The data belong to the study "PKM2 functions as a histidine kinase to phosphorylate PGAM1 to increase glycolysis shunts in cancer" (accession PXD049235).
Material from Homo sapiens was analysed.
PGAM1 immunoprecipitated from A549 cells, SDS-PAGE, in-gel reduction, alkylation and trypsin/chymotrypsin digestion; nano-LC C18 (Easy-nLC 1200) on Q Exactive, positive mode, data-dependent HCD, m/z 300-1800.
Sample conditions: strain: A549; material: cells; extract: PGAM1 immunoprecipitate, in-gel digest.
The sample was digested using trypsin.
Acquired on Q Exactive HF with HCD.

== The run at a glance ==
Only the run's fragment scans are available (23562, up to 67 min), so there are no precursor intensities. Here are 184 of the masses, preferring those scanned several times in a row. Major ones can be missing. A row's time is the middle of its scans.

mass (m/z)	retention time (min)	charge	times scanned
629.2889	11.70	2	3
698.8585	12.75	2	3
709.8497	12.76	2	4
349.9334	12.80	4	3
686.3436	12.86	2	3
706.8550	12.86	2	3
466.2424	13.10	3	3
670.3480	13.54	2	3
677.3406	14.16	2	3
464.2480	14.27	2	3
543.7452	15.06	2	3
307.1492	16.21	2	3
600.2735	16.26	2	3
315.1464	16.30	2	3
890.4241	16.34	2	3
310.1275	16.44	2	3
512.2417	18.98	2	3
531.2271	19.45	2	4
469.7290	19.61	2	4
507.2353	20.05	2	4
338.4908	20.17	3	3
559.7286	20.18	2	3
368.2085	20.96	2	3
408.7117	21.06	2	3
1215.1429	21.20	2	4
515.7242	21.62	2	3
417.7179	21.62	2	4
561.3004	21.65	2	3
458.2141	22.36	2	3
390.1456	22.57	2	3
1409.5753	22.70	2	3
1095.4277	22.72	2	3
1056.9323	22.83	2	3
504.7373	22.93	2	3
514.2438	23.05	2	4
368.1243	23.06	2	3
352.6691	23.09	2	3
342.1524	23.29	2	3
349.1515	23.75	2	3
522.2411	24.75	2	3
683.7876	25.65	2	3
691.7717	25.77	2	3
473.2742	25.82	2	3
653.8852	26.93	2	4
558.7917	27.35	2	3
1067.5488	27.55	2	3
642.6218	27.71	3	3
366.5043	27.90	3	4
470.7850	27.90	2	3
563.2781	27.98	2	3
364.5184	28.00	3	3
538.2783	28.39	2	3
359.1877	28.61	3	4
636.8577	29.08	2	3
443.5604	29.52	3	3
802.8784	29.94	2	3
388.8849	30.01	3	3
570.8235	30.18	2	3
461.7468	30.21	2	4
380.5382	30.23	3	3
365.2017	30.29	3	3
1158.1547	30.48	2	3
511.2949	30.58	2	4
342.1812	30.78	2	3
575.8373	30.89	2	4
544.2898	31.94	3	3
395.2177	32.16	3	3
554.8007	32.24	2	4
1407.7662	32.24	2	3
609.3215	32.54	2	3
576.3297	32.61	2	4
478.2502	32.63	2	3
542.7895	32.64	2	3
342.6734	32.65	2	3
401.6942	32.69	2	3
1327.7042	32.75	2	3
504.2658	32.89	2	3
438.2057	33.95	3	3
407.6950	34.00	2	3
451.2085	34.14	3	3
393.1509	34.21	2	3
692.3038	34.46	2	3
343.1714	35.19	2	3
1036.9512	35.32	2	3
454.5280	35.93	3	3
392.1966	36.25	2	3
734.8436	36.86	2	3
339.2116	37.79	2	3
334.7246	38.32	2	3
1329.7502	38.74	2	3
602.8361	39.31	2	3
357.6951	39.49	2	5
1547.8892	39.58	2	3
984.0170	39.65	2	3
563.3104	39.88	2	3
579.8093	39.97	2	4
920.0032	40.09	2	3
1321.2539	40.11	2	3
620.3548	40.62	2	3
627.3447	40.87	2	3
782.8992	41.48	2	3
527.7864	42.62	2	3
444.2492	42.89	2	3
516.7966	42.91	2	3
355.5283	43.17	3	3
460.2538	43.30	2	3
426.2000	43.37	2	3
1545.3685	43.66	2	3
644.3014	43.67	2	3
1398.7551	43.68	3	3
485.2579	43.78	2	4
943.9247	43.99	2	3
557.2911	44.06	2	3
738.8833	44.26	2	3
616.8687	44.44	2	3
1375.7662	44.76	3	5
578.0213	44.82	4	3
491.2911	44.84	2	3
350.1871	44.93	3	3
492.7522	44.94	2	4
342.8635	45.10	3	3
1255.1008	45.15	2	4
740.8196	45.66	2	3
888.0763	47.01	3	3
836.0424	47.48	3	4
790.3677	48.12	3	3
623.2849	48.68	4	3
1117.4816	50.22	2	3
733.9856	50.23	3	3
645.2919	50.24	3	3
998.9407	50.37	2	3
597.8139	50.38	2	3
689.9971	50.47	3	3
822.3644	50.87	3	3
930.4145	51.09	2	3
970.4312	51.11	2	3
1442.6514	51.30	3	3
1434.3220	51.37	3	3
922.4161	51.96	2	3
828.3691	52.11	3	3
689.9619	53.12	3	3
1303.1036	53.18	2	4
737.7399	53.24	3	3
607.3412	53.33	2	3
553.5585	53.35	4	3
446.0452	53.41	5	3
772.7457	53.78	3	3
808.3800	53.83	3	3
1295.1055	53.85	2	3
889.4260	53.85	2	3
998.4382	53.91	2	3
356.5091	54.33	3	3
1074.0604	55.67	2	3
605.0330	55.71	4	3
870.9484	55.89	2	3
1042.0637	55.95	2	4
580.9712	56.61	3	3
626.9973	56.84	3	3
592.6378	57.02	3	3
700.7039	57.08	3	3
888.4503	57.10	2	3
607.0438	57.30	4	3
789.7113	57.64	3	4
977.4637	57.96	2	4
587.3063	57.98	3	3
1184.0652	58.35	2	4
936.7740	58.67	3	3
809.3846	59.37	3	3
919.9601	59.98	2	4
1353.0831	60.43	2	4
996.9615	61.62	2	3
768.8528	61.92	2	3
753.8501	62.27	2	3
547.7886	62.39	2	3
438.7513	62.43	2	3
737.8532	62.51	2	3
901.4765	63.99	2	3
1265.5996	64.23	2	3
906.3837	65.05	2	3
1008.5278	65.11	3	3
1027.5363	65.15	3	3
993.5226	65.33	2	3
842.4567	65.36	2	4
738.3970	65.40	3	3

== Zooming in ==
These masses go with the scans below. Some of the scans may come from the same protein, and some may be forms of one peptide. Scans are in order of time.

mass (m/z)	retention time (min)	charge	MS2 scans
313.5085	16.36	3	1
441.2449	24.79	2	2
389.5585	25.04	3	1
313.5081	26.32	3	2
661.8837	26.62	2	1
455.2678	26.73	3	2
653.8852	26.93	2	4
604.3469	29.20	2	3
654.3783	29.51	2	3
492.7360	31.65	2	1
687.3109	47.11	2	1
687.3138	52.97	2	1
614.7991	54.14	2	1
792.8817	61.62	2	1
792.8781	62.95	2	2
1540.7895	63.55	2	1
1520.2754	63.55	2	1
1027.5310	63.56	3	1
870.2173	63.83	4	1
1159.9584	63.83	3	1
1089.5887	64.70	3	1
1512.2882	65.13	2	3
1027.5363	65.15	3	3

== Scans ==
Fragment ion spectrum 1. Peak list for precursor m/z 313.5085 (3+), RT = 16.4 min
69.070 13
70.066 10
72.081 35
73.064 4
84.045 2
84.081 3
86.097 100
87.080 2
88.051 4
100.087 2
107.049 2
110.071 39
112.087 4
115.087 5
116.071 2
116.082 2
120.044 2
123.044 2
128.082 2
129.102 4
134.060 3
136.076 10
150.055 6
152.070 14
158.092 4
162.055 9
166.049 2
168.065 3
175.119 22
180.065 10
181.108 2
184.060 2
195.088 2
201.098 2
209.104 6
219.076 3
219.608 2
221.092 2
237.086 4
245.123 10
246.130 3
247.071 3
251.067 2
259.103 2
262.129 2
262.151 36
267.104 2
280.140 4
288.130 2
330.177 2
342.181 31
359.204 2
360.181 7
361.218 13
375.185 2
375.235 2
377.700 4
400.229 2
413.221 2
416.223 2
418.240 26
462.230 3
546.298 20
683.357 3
Assignments: 175.12 y1; 375.24 y3; 546.30 y5; 683.36 y6; 342.18 y6(2+); 377.70 y7(2+); 413.22 y8(2+); 158.09 y1-NH3; 181.11 internal AH-CO; 195.09 internal HG; 209.10 internal AH; 259.10 internal GNS; 280.14 internal AAH; 86.10 imm L/I; 110.07 imm H; 112.09 imm R-NH3
What it could be:
#1 IAAHGNSLR | fairly confident, 90%
#2 IAAHGNLSR | doubtful, 5%
Two adjacent residues could be the other way round.
Source protein: Phosphoglycerate mutase 1 (PGAM1, P18669) (or a close relative)

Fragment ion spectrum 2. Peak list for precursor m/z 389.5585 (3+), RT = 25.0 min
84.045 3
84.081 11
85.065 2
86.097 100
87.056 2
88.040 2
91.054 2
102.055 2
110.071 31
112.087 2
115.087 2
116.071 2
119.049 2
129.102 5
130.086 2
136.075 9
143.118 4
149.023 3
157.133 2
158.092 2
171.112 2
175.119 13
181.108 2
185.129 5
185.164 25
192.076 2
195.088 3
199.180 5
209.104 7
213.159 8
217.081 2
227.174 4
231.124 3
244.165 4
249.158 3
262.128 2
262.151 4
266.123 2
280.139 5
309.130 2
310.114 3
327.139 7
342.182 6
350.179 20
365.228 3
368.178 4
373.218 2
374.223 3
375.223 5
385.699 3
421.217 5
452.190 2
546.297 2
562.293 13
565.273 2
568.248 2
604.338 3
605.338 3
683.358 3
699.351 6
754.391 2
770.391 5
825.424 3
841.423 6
Assignments: 175.12 y1; 546.30 y5; 699.35 y6; 350.18 y6(2+); 770.39 y7; 385.70 y7(2+); 841.42 y8; 421.22 y8(2+); 213.16 b2; 158.09 y1-NH3; 185.16 a2; 157.13 internal IA-CO; 185.13 internal IA; 199.18 internal LI-CO; 227.17 internal LI; 86.10 imm L/I; 87.06 imm N; 110.07 imm H; 112.09 imm R-NH3
What it could be:
#1 VLIAAH(ox)GNSLR | doubtful, 25%
#2 VIIAAH(ox)GNSLR | doubtful, 25%
The sequence fits with Ile and with Leu.
Source protein: Phosphoglycerate mutase 1 (PGAM1, P18669) (or a close relative), if the peptide is right

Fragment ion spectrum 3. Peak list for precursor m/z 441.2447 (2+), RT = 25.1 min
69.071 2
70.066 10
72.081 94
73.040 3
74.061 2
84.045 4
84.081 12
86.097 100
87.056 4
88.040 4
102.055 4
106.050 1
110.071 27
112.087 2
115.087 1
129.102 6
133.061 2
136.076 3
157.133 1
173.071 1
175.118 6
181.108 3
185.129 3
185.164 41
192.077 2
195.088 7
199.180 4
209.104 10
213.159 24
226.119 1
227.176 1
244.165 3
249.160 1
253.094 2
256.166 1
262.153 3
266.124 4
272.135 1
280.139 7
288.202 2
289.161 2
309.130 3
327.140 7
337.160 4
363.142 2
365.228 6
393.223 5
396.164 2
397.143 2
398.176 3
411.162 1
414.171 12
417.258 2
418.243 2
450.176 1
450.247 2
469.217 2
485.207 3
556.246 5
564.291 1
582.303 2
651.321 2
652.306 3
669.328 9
Assignments: 106.05 y1; 414.17 y4; 485.21 y5; 556.25 y6; 669.33 y7; 213.16 b2; 88.04 y1-H2O; 396.16 y4-H2O; 397.14 y4-NH3; 651.32 y7-H2O; 652.31 y7-NH3; 185.16 a2; 157.13 internal IA-CO; 181.11 internal AH-CO; 185.13 internal IA; 195.09 internal HG; 199.18 internal LI-CO; 209.10 internal AH; 227.18 internal LI; 256.17 internal IAA; 266.12 internal AHG; 280.14 internal AAH; 309.13 internal HGN; 337.16 internal AAHG; 393.22 internal IAAH; 72.08 imm V; 86.10 imm L/I; 87.06 imm N; 110.07 imm H
What it could be:
#1 VLIAAHGNS | tentative, 50%
#2 VIIAAHGNS | tentative, 50%
The sequence fits with Ile and with Leu.
Source protein: Phosphoglycerate mutase 1 (PGAM1, P18669) (or a close relative)

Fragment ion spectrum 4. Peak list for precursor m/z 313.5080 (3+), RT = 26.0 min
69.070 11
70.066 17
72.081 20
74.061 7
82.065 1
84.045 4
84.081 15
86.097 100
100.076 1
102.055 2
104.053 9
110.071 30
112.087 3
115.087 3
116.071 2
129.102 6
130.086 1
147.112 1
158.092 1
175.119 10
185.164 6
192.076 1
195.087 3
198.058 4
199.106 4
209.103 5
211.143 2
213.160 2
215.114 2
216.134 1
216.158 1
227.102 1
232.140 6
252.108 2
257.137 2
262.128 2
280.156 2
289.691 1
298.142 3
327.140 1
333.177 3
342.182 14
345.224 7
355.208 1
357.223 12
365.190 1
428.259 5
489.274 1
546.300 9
Same precursor as scan 1, but 10 min later. Shared peaks include that scan's y1, y5 and y6(2+).
Assignments: 175.12 y1; 489.27 y4; 546.30 y5; 342.18 y6(2+); 158.09 y1-NH3; 357.22 y3-H2O; 333.18 y6-H2O(2+); 195.09 internal HG; 209.10 internal AH; 86.10 imm L/I; 110.07 imm H; 112.09 imm R-NH3
What it could be:
#1 IAAHGNSLR | fairly confident, 95%
Source protein: Phosphoglycerate mutase 1 (PGAM1, P18669) (or a close relative)

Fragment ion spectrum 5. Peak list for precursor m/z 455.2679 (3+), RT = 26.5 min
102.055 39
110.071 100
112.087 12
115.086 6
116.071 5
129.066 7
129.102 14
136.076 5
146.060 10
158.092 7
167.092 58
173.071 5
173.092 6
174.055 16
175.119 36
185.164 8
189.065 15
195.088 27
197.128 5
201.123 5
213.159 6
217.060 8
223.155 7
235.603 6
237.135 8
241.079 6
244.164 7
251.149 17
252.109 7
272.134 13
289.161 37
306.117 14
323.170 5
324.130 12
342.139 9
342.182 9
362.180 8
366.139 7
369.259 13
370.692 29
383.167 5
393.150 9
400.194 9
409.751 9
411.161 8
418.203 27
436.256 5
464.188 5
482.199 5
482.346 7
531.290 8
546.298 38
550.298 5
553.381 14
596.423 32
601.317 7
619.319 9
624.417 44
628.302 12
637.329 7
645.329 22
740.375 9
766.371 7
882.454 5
Assignments: 175.12 y1; 546.30 y5; 740.38 y6; 370.69 y6(2+); 882.45 y8; 369.26 b3; 482.35 b4; 553.38 b5; 624.42 b6; 409.75 b7(2+); 158.09 y1-NH3; 362.18 y6-NH3(2+); 596.42 a6; 110.07 imm H; 112.09 imm R-NH3
What it could be:
#1 RVLIAAH(cam)GNSLR | doubtful, 35%
#2 RVIIAAH(cam)GNSLR | doubtful, 35%
The sequence fits with Ile and with Leu.
Source protein: Phosphoglycerate mutase 1 (PGAM1, P18669) (or a close relative), if the peptide is right

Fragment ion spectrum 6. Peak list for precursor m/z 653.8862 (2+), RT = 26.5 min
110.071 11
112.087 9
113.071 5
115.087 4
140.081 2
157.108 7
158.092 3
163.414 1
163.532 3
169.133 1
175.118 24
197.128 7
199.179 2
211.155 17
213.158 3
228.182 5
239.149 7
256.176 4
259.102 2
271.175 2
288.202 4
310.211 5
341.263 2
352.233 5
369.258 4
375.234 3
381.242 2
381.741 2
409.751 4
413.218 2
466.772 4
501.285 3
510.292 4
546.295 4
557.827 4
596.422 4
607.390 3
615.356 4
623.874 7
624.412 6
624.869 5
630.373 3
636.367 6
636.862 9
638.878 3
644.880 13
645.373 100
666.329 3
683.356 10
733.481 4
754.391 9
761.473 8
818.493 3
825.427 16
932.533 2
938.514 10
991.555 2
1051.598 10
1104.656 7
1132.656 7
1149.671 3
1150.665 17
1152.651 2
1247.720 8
Relative to scan 1, this peptide measures about 368.25 Da heavier. Shared peaks include that scan's y1, y3, y5, y6 and y8(2+).
Assignments: 175.12 y1; 288.20 y2; 375.23 y3; 546.30 y5; 683.36 y6; 754.39 y7; 825.43 y8; 413.22 y8(2+); 938.51 y9; 1051.60 y10; 1150.67 y11; 256.18 b2; 369.26 b3; 624.41 b6; 761.47 b7; 381.24 b7(2+); 818.49 b8; 409.75 b8(2+); 932.53 b9; 466.77 b9(2+); 510.29 b10(2+); 1132.66 b11; 157.11 y1-H2O; 158.09 y1-NH3; 271.18 y2-NH3; 666.33 y6-NH3; 239.15 b2-NH3; 352.23 b3-NH3; 607.39 b6-NH3; 501.29 b10-H2O(2+); 557.83 b11-H2O(2+); 228.18 a2; 341.26 a3; 596.42 a6; 733.48 a7; 1104.66 a11; 644.88 prec-H2O(2+); 645.37 prec-NH3(2+); 213.16 internal VL; 259.10 internal GNS; 110.07 imm H; 112.09 imm R-NH3
What it could be:
#1 RVLIAAHGNSLR | fairly confident, 95%
#2 RVIIAAHGNSLR | doubtful, 5%
The sequence fits with Ile and with Leu.
Source protein: Phosphoglycerate mutase 1 (PGAM1, P18669) (or a close relative)

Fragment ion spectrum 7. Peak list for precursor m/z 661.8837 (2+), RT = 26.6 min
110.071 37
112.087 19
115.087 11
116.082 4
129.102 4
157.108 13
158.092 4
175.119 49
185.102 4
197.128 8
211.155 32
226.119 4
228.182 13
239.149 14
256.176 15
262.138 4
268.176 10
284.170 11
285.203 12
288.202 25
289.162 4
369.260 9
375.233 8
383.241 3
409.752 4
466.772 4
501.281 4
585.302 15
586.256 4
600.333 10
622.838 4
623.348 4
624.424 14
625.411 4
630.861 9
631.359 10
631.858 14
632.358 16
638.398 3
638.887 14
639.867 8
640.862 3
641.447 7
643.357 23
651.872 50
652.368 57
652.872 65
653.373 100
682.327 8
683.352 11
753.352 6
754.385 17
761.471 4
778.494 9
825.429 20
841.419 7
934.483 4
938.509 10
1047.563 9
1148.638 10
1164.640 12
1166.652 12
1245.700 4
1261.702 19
Assignments: no ion series assigned
What it could be: unassigned

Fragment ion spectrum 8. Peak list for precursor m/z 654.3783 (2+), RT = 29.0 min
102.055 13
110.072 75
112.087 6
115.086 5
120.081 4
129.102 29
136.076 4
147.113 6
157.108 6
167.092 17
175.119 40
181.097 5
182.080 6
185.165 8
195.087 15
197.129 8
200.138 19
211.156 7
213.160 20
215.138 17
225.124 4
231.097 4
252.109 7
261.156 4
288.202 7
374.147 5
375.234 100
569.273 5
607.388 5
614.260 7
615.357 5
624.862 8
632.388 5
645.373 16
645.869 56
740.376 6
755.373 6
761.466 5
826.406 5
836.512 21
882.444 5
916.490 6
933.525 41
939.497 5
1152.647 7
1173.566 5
Assignments: 175.12 y1; 288.20 y2; 375.23 y3; 755.37 y7; 826.41 y8; 939.50 y9; 761.47 b7; 933.53 b9; 157.11 y1-H2O; 607.39 b6-NH3; 916.49 b9-NH3; 645.37 prec-H2O(2+); 645.87 prec-NH3(2+); 167.09 internal HG-CO; 185.17 internal VL-CO; 195.09 internal HG; 213.16 internal VL; 110.07 imm H; 112.09 imm R-NH3
What it could be:
#1 RVLIAAHGN(deam)SLR | tentative, 50%
#2 RVIIAAHGN(deam)SLR | tentative, 50%
The sequence fits with Ile and with Leu.
Source protein: Phosphoglycerate mutase 1 (PGAM1, P18669) (or a close relative)

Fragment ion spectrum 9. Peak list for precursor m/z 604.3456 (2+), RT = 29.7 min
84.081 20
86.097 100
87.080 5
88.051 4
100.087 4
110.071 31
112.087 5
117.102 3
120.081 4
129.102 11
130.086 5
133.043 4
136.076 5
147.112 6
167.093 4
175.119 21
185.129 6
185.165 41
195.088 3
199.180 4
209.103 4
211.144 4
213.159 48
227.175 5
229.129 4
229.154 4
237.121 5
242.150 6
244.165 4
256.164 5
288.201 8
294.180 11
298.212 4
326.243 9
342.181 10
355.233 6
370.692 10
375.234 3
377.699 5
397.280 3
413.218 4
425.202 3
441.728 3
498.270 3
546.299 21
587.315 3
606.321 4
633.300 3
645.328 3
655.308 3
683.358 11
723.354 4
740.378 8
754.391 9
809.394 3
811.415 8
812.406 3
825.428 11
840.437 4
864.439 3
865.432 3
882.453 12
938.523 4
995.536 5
Assignments: 175.12 y1; 288.20 y2; 375.23 y3; 546.30 y5; 740.38 y6; 370.69 y6(2+); 811.42 y7; 882.45 y8; 441.73 y8(2+); 995.54 y9; 498.27 y9(2+); 213.16 b2; 326.24 b3; 397.28 b4; 723.35 y6-NH3; 864.44 y8-H2O; 865.43 y8-NH3; 185.17 a2; 185.13 internal IA; 199.18 internal LI-CO; 227.18 internal LI; 256.16 internal IAA; 298.21 internal LIA; 86.10 imm L/I; 110.07 imm H; 112.09 imm R-NH3
What it could be:
#1 VLIAAH(cam)GNSLR | doubtful, 35%
#2 VIIAAH(cam)GNSLR | doubtful, 35%
The sequence fits with Ile and with Leu.
Source protein: Phosphoglycerate mutase 1 (PGAM1, P18669) (or a close relative), if the peptide is right

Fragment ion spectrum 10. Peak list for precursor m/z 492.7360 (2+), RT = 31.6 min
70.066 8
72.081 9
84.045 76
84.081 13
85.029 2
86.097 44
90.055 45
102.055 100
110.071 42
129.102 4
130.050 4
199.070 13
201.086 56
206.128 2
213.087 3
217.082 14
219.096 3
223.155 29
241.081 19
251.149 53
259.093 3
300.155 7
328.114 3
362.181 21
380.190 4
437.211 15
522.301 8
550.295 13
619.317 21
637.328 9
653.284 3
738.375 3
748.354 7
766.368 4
Assignments: 90.06 y1; 219.10 y2; 251.15 b2; 380.19 b3; 437.21 b4; 550.30 b5; 637.33 b6; 766.37 b7; 201.09 y2-H2O; 362.18 b3-H2O; 619.32 b6-H2O; 748.35 b7-H2O; 223.16 a2; 522.30 a5; 738.38 a7; 199.07 internal SE-H2O; 217.08 internal SE; 241.08 internal EE-H2O; 259.09 internal EE; 300.16 internal LEG; 84.05 imm E-H2O; 86.10 imm L/I; 102.06 imm E; 110.07 imm H
What it could be:
#1 HLEGLSEEA | confident, 99%
Source protein: Phosphoglycerate mutase 1 (PGAM1, P18669)

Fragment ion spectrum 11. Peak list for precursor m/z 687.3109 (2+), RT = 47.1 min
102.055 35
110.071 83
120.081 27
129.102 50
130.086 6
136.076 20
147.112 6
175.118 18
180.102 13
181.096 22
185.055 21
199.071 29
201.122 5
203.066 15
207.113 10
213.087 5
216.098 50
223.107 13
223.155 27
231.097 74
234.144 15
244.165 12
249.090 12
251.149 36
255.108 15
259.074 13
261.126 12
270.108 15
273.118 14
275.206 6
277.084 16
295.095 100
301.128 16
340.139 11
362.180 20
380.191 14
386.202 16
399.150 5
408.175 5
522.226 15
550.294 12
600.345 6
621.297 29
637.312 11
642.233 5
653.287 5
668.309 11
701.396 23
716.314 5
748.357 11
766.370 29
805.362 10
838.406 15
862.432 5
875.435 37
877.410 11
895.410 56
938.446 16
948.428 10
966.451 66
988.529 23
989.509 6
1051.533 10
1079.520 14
Compared with scan 10, this peptide measures about 389.15 Da heavier. Shared peaks include scan 10's b2, b3, b5 and b7.
Assignments: 295.10 y2; 408.18 y3; 251.15 b2; 380.19 b3; 550.29 b5; 766.37 b7; 895.41 b8; 966.45 b9; 231.10 y2-CH4SO; 277.08 y2-H2O; 362.18 b3-H2O; 748.36 b7-H2O; 877.41 b8-H2O; 948.43 b9-H2O; 223.16 a2; 102.06 imm E; 110.07 imm H
What it could be:
#1 HLEGLSEEAIM(ox)E | confident, 99%
Source protein: Phosphoglycerate mutase 1 (PGAM1, P18669)

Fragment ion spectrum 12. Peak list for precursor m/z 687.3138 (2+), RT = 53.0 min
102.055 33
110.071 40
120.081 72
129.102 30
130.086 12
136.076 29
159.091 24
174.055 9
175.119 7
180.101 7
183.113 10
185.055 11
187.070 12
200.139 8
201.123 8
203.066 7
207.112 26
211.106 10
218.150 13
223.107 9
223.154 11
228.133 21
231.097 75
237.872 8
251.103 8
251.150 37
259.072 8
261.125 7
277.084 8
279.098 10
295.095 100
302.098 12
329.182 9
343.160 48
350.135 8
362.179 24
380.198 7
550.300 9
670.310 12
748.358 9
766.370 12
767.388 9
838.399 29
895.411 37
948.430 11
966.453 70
The same precursor as scan 11, but 6 min later. The peaks in common include that scan's b2, b3, b5, b7, b8, b9 and y2.
Assignments: 295.10 y2; 251.15 b2; 380.20 b3; 550.30 b5; 766.37 b7; 895.41 b8; 966.45 b9; 231.10 y2-CH4SO; 277.08 y2-H2O; 362.18 b3-H2O; 748.36 b7-H2O; 948.43 b9-H2O; 223.15 a2; 102.06 imm E; 110.07 imm H
What it could be:
#1 HLEGLSEEAIM(ox)E | confident, 99%
Source protein: Phosphoglycerate mutase 1 (PGAM1, P18669)

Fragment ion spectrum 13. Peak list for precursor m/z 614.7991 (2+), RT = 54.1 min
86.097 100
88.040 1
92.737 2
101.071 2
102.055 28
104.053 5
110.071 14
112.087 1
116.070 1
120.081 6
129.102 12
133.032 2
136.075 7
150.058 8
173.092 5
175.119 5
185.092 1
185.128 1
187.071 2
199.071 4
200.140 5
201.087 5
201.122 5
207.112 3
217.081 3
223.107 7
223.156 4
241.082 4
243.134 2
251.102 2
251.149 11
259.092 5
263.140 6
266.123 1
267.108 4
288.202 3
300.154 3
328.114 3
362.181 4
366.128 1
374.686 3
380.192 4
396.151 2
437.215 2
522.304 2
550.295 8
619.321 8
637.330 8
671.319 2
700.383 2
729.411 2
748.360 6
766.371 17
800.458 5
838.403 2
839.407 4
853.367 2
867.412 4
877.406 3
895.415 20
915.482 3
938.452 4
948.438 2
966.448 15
Against scan 10, this peptide measures about 244.13 Da heavier. Recurring here: that scan's b2, b3, b4, b5, b6 and b7.
Assignments: 150.06 y1; 263.14 y2; 251.15 b2; 380.19 b3; 437.22 b4; 550.30 b5; 637.33 b6; 766.37 b7; 895.42 b8; 966.45 b9; 362.18 b3-H2O; 619.32 b6-H2O; 748.36 b7-H2O; 374.69 b7-H2O(2+); 877.41 b8-H2O; 948.44 b9-H2O; 223.16 a2; 522.30 a5; 867.41 a8; 938.45 a9; 173.09 internal EA-CO; 185.13 internal AI; 187.07 internal EG; 199.07 internal SE-H2O; 201.09 internal EA; 201.12 internal LS; 217.08 internal SE; 241.08 internal EE-H2O; 243.13 internal LE; 259.09 internal EE; 300.15 internal LEG; 86.10 imm L/I; 102.06 imm E; 104.05 imm M; 110.07 imm H
What it could be:
#1 HLEGLSEEAIM | confident, 99%
Source protein: Phosphoglycerate mutase 1 (PGAM1, P18669)

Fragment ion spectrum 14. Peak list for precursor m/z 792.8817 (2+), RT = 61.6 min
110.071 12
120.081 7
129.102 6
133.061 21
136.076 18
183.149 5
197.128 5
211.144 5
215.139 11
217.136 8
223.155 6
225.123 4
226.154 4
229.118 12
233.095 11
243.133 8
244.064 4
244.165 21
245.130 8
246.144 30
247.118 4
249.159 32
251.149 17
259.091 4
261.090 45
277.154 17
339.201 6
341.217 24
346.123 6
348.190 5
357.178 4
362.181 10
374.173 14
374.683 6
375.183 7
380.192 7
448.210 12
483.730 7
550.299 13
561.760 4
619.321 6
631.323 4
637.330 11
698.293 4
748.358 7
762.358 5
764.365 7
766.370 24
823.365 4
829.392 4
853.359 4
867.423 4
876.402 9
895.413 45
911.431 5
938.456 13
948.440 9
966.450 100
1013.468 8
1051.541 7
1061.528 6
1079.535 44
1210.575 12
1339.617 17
Relative to scan 13, this peptide measures about 356.17 Da heavier. Recurring here: scan 13's b2, b3, b5, b6, b7, b8 and b9.
Assignments: 133.06 y1; 246.14 y2; 375.18 y3; 948.44 y8; 251.15 b2; 380.19 b3; 550.30 b5; 637.33 b6; 766.37 b7; 895.41 b8; 448.21 b8(2+); 966.45 b9; 483.73 b9(2+); 1079.54 b10; 1210.58 b11; 1339.62 b12; 229.12 y2-NH3; 357.18 y3-H2O; 362.18 b3-H2O; 748.36 b7-H2O; 374.68 b7-H2O(2+); 1061.53 b10-H2O; 223.16 a2; 867.42 a8; 938.46 a9; 1051.54 a10; 215.14 internal LE-CO; 217.14 internal IM-CO; 225.12 internal LE-H2O; 233.10 internal ME-CO; 243.13 internal LE; 245.13 internal IM; 259.09 internal EE; 261.09 internal ME; 346.12 internal SEE; 374.17 internal IME; 110.07 imm H
What it could be:
#1 HLEGLSEEAIMELN | confident, 99%
Source protein: Phosphoglycerate mutase 1 (PGAM1, P18669)

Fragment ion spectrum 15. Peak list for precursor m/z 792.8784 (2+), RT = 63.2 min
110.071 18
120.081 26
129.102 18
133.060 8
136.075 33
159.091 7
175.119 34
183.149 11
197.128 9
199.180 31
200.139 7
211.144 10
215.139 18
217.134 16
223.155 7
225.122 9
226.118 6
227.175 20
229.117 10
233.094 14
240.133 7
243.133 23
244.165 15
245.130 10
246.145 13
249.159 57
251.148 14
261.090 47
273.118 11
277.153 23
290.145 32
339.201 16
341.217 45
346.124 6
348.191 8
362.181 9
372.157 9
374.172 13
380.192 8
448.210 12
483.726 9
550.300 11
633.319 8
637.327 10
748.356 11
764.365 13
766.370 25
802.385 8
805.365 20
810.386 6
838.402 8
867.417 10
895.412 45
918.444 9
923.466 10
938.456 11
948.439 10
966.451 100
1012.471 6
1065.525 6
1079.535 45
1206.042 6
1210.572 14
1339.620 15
The same precursor as scan 14, but 2 min later. Shared peaks include scan 14's b9, b9(2+), b10, b11, b12, y1, y2 and y8.
Assignments: 133.06 y1; 246.15 y2; 948.44 y8; 251.15 b2; 380.19 b3; 550.30 b5; 637.33 b6; 766.37 b7; 895.41 b8; 448.21 b8(2+); 966.45 b9; 483.73 b9(2+); 1079.54 b10; 1210.57 b11; 1339.62 b12; 229.12 y2-NH3; 362.18 b3-H2O; 748.36 b7-H2O; 223.16 a2; 867.42 a8; 938.46 a9; 346.12 internal SEE; 374.17 internal IME; 110.07 imm H
What it could be:
#1 HLEGLSEEAIMELN | confident, 99%
Source protein: Phosphoglycerate mutase 1 (PGAM1, P18669)

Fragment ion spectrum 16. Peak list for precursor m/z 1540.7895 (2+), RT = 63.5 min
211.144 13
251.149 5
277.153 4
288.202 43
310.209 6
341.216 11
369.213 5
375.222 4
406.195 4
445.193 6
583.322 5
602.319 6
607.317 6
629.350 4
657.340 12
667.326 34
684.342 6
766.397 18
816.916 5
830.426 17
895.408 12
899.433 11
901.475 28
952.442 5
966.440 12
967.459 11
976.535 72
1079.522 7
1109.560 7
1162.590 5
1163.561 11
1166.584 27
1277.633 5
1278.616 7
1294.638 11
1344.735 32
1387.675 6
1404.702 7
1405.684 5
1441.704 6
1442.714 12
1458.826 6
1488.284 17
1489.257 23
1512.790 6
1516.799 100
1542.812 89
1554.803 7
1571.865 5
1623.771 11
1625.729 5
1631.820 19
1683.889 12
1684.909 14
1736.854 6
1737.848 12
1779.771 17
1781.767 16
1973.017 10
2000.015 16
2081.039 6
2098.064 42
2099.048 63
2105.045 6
Assignments: 375.22 y3; 667.33 y5; 766.40 y6; 976.54 y8; 1344.74 y12; 1571.87 y14; 251.15 b2; 895.41 b8; 966.44 b9; 1079.52 b10; 1623.77 b14; 1736.85 b15; 2105.05 b19; 310.21 internal PIV; 341.22 internal LNL; 369.21 internal LPTG; 406.20 internal YEL; 602.32 internal PIVYE; 1737.85 b15+i
What it could be:
#1 HLEGLSEEAIM(cam)ELNLPTGIPIVYELDK | doubtful, 35%
Source protein: Phosphoglycerate mutase 1 (PGAM1, P18669), if the peptide is right

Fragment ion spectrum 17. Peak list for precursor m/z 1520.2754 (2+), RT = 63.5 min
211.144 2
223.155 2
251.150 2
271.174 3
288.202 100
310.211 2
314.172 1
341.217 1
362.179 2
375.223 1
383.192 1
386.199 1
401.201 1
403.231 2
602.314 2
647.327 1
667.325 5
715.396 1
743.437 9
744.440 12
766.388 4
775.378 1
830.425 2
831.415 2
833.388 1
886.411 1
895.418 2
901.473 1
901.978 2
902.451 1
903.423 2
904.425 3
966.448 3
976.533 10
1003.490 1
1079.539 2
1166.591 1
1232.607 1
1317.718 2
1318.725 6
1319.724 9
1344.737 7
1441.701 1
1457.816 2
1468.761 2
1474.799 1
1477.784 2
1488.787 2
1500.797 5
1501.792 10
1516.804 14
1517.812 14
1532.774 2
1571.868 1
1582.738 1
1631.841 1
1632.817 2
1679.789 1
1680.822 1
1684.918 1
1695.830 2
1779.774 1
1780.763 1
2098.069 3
Relative to scan 12, this peptide measures about 1665.92 Da heavier. Shared peaks include that scan's b2, b8 and b9.
Assignments: 375.22 y3; 667.33 y5; 766.39 y6; 976.53 y8; 1344.74 y12; 1457.82 y13; 1571.87 y14; 251.15 b2; 895.42 b8; 966.45 b9; 1079.54 b10; 1582.74 b14; 1695.83 b15; 362.18 b3-H2O; 223.16 a2
What it could be:
#1 HLEGLSEEAIM(ox)ELNLPTGIPIVYELDK | fairly confident, 90%
Source protein: Phosphoglycerate mutase 1 (PGAM1, P18669)

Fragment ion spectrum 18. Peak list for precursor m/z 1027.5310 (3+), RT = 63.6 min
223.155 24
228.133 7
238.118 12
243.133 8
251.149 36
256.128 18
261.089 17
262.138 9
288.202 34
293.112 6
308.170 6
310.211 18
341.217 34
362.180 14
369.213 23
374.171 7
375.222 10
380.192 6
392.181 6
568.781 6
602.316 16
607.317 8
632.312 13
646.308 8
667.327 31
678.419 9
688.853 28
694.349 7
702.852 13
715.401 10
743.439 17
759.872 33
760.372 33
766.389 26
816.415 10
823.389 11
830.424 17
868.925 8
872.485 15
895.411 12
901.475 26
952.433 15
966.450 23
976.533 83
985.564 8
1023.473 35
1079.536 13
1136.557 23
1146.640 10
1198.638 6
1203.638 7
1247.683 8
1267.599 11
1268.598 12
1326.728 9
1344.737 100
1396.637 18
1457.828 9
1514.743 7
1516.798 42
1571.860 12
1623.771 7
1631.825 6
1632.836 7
Assignments: no ion series assigned
What it could be: no confident match

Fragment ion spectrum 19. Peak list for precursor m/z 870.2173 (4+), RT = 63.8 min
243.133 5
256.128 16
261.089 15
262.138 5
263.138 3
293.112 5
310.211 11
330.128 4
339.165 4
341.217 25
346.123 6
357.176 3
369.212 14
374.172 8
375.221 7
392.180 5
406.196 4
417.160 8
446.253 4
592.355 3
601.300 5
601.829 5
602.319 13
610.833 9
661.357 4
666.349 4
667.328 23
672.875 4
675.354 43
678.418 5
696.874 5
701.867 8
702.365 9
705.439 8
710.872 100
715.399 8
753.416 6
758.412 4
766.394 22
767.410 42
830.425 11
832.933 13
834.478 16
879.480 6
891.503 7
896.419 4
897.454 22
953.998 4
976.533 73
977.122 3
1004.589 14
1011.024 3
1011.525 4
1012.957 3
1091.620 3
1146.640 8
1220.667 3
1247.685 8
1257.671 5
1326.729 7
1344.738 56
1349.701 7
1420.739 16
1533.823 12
Assignments: 262.14 y2; 375.22 y3; 667.33 y5; 766.39 y6; 879.48 y7; 976.53 y8; 1146.64 y10; 1247.69 y11; 1344.74 y12; 672.88 y12(2+); 592.36 b5; 705.44 b6; 834.48 b7; 891.50 b8; 446.25 b8(2+); 1004.59 b9; 1091.62 b10; 1220.67 b11; 610.83 b11(2+); 1349.70 b12; 675.35 b12(2+); 1420.74 b13; 710.87 b13(2+); 1533.82 b14; 767.41 b14(2+); 832.93 b15(2+); 897.45 b16(2+); 954.00 b17(2+); 1011.02 b18(2+); 1326.73 y12-H2O; 601.83 b11-H2O(2+); 602.32 b11-NH3(2+); 666.35 b12-H2O(2+); 701.87 b13-H2O(2+); 702.37 b13-NH3(2+); 758.41 b14-H2O(2+); 243.13 internal LE; 256.13 internal PTG; 261.09 internal ME; 263.14 internal VY; 293.11 internal YE; 310.21 internal PIV; 330.13 internal EEA; 339.17 internal ELN-H2O; 341.22 internal LNL; 346.12 internal SEE; 357.18 internal ELN; 369.21 internal LPTG; 374.17 internal IME; 392.18 internal VYE; 406.20 internal YEL; 417.16 internal SEEA; 715.40 internal PIVYEL; 1011.53 b18(2+)+i
What it could be:
#1 GIVK(cam)HLEGLSEEAIMELNLPTGIPIVYELDK | doubtful, 25%
#2 (cam)-GIVKHLEGLSEEAIMELNLPTGIPIVYELDK | doubtful, 25%
#3 GIVKH(cam)LEGLSEEAIMELNLPTGIPIVYELDK | doubtful, 20%
These differ only in where the modification sits.
Source protein: Phosphoglycerate mutase 1 (PGAM1, P18669), if the peptide is right

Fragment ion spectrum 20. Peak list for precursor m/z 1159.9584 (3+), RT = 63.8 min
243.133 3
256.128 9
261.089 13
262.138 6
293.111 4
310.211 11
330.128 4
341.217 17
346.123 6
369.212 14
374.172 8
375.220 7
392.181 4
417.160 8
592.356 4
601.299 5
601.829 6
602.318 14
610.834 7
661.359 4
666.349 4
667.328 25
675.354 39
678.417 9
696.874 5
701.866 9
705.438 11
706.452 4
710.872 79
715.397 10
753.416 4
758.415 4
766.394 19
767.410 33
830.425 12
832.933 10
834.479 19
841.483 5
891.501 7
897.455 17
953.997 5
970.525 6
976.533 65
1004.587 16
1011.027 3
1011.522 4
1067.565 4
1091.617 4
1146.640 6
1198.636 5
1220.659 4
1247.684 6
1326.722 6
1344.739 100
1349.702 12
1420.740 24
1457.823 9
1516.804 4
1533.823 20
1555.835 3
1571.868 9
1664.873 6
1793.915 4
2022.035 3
Assignments: 262.14 y2; 375.22 y3; 667.33 y5; 766.39 y6; 976.53 y8; 1146.64 y10; 1247.68 y11; 1344.74 y12; 1457.82 y13; 1571.87 y14; 592.36 b5; 705.44 b6; 834.48 b7; 891.50 b8; 1004.59 b9; 1091.62 b10; 1220.66 b11; 610.83 b11(2+); 1349.70 b12; 675.35 b12(2+); 1420.74 b13; 710.87 b13(2+); 1533.82 b14; 767.41 b14(2+); 1664.87 b15; 832.93 b15(2+); 1793.92 b16; 897.46 b16(2+); 954.00 b17(2+); 1011.03 b18(2+); 1067.57 b19(2+); 1326.72 y12-H2O; 601.83 b11-H2O(2+); 602.32 b11-NH3(2+); 666.35 b12-H2O(2+); 701.87 b13-H2O(2+); 1516.80 b14-NH3; 758.42 b14-H2O(2+); 243.13 internal LE; 256.13 internal PTG; 261.09 internal ME; 293.11 internal YE; 310.21 internal PIV; 330.13 internal EEA; 341.22 internal LNL; 346.12 internal SEE; 369.21 internal LPTG; 374.17 internal IME; 392.18 internal VYE; 417.16 internal SEEA; 715.40 internal PIVYEL; 1011.52 b18(2+)+i
What it could be:
#1 GIVK(cam)HLEGLSEEAIMELNLPTGIPIVYELDK | doubtful, 35%
#2 GIVKH(cam)LEGLSEEAIMELNLPTGIPIVYELDK | doubtful, 25%
#3 (cam)-GIVKHLEGLSEEAIMELNLPTGIPIVYELDK | doubtful, 10%
These differ only in where the modification sits.
Source protein: Phosphoglycerate mutase 1 (PGAM1, P18669), if the peptide is right

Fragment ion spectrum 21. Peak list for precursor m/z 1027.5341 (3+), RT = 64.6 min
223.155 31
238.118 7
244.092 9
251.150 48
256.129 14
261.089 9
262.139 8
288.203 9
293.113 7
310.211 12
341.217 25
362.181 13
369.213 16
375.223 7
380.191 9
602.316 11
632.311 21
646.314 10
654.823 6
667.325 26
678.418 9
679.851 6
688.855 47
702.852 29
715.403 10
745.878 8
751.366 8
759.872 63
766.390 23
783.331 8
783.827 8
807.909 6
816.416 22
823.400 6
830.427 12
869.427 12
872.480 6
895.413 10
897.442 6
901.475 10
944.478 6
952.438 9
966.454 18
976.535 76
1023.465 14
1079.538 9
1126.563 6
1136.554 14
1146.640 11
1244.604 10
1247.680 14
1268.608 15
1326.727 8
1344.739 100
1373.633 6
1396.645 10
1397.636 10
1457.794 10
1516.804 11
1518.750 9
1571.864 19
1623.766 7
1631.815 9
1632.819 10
Assignments: 262.14 y2; 375.22 y3; 667.33 y5; 766.39 y6; 976.54 y8; 1146.64 y10; 1247.68 y11; 1344.74 y12; 1571.86 y14; 251.15 b2; 380.19 b3; 823.40 b7; 952.44 b8; 1023.47 b9; 1136.55 b10; 1396.65 b12; 1623.77 b14; 1326.73 y12-H2O; 362.18 b3-H2O; 223.16 a2; 238.12 internal PTG-H2O; 256.13 internal PTG; 261.09 internal ME; 293.11 internal YE; 310.21 internal PIV; 341.22 internal LNL; 369.21 internal LPTG; 602.32 internal PIVYE; 715.40 internal PIVYEL
What it could be:
#1 HLEGLSE(cam)EAIMELNLPTGIPIVYELDK | tentative, 45%
#2 HLEGLSEEAIM(cam)ELNLPTGIPIVYELDK | doubtful, 15%
#3 HLEGLSEE(cam)AIMELNLPTGIPIVYELDK | doubtful, 5%
These differ only in where the modification sits.
Source protein: Phosphoglycerate mutase 1 (PGAM1, P18669), if the peptide is right

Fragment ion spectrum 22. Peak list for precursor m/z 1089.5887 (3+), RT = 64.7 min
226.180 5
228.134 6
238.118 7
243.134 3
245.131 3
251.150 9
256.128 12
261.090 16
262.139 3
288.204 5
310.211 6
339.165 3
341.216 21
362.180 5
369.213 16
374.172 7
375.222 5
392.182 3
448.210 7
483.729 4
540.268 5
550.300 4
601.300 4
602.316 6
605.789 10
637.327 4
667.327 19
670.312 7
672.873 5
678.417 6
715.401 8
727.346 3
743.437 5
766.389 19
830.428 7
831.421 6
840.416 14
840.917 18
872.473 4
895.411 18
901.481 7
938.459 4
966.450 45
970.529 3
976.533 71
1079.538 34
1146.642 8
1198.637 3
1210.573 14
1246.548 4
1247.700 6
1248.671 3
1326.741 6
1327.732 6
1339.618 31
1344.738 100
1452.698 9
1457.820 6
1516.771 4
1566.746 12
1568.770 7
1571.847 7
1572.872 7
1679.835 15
Against scan 17, the neutral mass is about 227.21 Da heavier. The peaks in common include that scan's y3, y5, y6, y8, y12 and y13.
Assignments: 262.14 y2; 375.22 y3; 667.33 y5; 766.39 y6; 976.53 y8; 1146.64 y10; 1344.74 y12; 672.87 y12(2+); 1457.82 y13; 238.12 internal PTG-H2O; 256.13 internal PTG; 310.21 internal PIV; 341.22 internal LNL; 369.21 internal LPTG; 374.17 internal VYE-H2O; 392.18 internal VYE; 602.32 internal PIVYE; 715.40 internal PIVYEL
What it could be:
#1 VKHLEGLSEEAIM(ox)ELNLPTGIPIVYELDK | fairly confident, 85%
Source protein: Phosphoglycerate mutase 1 (PGAM1, P18669)

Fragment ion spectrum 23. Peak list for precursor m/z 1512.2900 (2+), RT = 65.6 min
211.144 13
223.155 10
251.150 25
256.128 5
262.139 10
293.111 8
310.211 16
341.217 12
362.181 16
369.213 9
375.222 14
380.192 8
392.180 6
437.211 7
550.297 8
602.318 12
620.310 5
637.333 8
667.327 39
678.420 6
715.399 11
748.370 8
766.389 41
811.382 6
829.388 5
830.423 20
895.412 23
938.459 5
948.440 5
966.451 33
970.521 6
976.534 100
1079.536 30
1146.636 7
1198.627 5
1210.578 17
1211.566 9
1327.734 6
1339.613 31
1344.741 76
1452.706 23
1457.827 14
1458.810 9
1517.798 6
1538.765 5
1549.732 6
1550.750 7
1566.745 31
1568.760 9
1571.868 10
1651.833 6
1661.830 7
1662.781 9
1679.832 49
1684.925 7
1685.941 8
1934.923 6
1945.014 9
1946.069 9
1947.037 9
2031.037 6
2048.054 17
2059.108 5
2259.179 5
Relative to scan 17, the neutral mass is about 15.97 Da lighter. Shared peaks include that scan's b10, y3, y5, y6, y8, y12, y13 and y14. Moved by the same mass: scan 17's b14 to 1566.75, b15 to 1679.83.
Assignments: 262.14 y2; 375.22 y3; 667.33 y5; 766.39 y6; 976.53 y8; 1146.64 y10; 1344.74 y12; 1457.83 y13; 1571.87 y14; 1684.93 y15; 1945.01 y17; 251.15 b2; 380.19 b3; 437.21 b4; 550.30 b5; 637.33 b6; 895.41 b8; 966.45 b9; 1079.54 b10; 1210.58 b11; 1339.61 b12; 1452.71 b13; 1566.75 b14; 1679.83 b15; 1934.92 b18; 2048.05 b19; 362.18 b3-H2O; 748.37 b7-H2O; 948.44 b9-H2O; 1549.73 b14-NH3; 1661.83 b15-H2O; 1662.78 b15-NH3; 223.16 a2; 938.46 a9; 1651.83 a15; 211.14 internal LP; 256.13 internal PTG; 293.11 internal YE; 310.21 internal PIV; 341.22 internal LNL; 369.21 internal LPTG; 392.18 internal VYE; 602.32 internal PIVYE; 715.40 internal PIVYEL; 1685.94 y15+i
What it could be:
#1 HLEGLSEEAIMELNLPTGIPIVYELDK | confident, 99%
Source protein: Phosphoglycerate mutase 1 (PGAM1, P18669)

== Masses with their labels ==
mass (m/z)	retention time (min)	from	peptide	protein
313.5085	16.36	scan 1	IAAHGNSLR	PGAM1 (or a close relative)
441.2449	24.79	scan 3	VLIAAHGNS (I or L uncertain)	PGAM1 (or a close relative)
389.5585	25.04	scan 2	VLIAAH(ox)GNSLR (only a guess)	PGAM1 (or a close relative), if the peptide is right
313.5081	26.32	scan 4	IAAHGNSLR	PGAM1 (or a close relative)
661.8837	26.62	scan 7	unknown	-
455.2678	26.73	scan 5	RVLIAAH(cam)GNSLR (only a guess)	PGAM1 (or a close relative), if the peptide is right
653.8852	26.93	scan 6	RVLIAAHGNSLR	PGAM1 (or a close relative)
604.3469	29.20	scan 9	VLIAAH(cam)GNSLR (only a guess)	PGAM1 (or a close relative), if the peptide is right
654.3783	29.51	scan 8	RVLIAAHGN(deam)SLR (I or L uncertain)	PGAM1 (or a close relative)
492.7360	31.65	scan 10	HLEGLSEEA	PGAM1
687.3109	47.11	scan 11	HLEGLSEEAIM(ox)E	PGAM1
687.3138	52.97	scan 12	HLEGLSEEAIM(ox)E	PGAM1
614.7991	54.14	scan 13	HLEGLSEEAIM	PGAM1
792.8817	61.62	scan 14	HLEGLSEEAIMELN	PGAM1
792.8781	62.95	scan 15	HLEGLSEEAIMELN	PGAM1
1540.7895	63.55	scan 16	HLEGLSEEAIM(cam)ELNLPTGIPIVYELDK (only a guess)	PGAM1, if the peptide is right
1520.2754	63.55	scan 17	HLEGLSEEAIM(ox)ELNLPTGIPIVYELDK	PGAM1
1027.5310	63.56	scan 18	unknown	-
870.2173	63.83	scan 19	GIVK(cam)HLEGLSEEAIMELNLPTGIPIVYELDK (only a guess)	PGAM1, if the peptide is right
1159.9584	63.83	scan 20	GIVK(cam)HLEGLSEEAIMELNLPTGIPIVYELDK (only a guess)	PGAM1, if the peptide is right
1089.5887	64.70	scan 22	VKHLEGLSEEAIM(ox)ELNLPTGIPIVYELDK	PGAM1
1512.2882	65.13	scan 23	HLEGLSEEAIMELNLPTGIPIVYELDK	PGAM1
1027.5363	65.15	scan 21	HLEGLSE(cam)EAIMELNLPTGIPIVYELDK (only a guess)	PGAM1, if the peptide is right

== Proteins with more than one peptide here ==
- Scans 1, 3, 4, 6, 8, 10, 11, 12, 13, 14, 15, 17, 22 and 23: 9 peptides of Phosphoglycerate mutase 1 (PGAM1, P18669). These scans cover residues 180-191 and 194-222 of its 254 residues. 3 of the peptides could also come from a close relative. Scans 2, 5, 9, 16, 19, 20 and 21 may belong here too.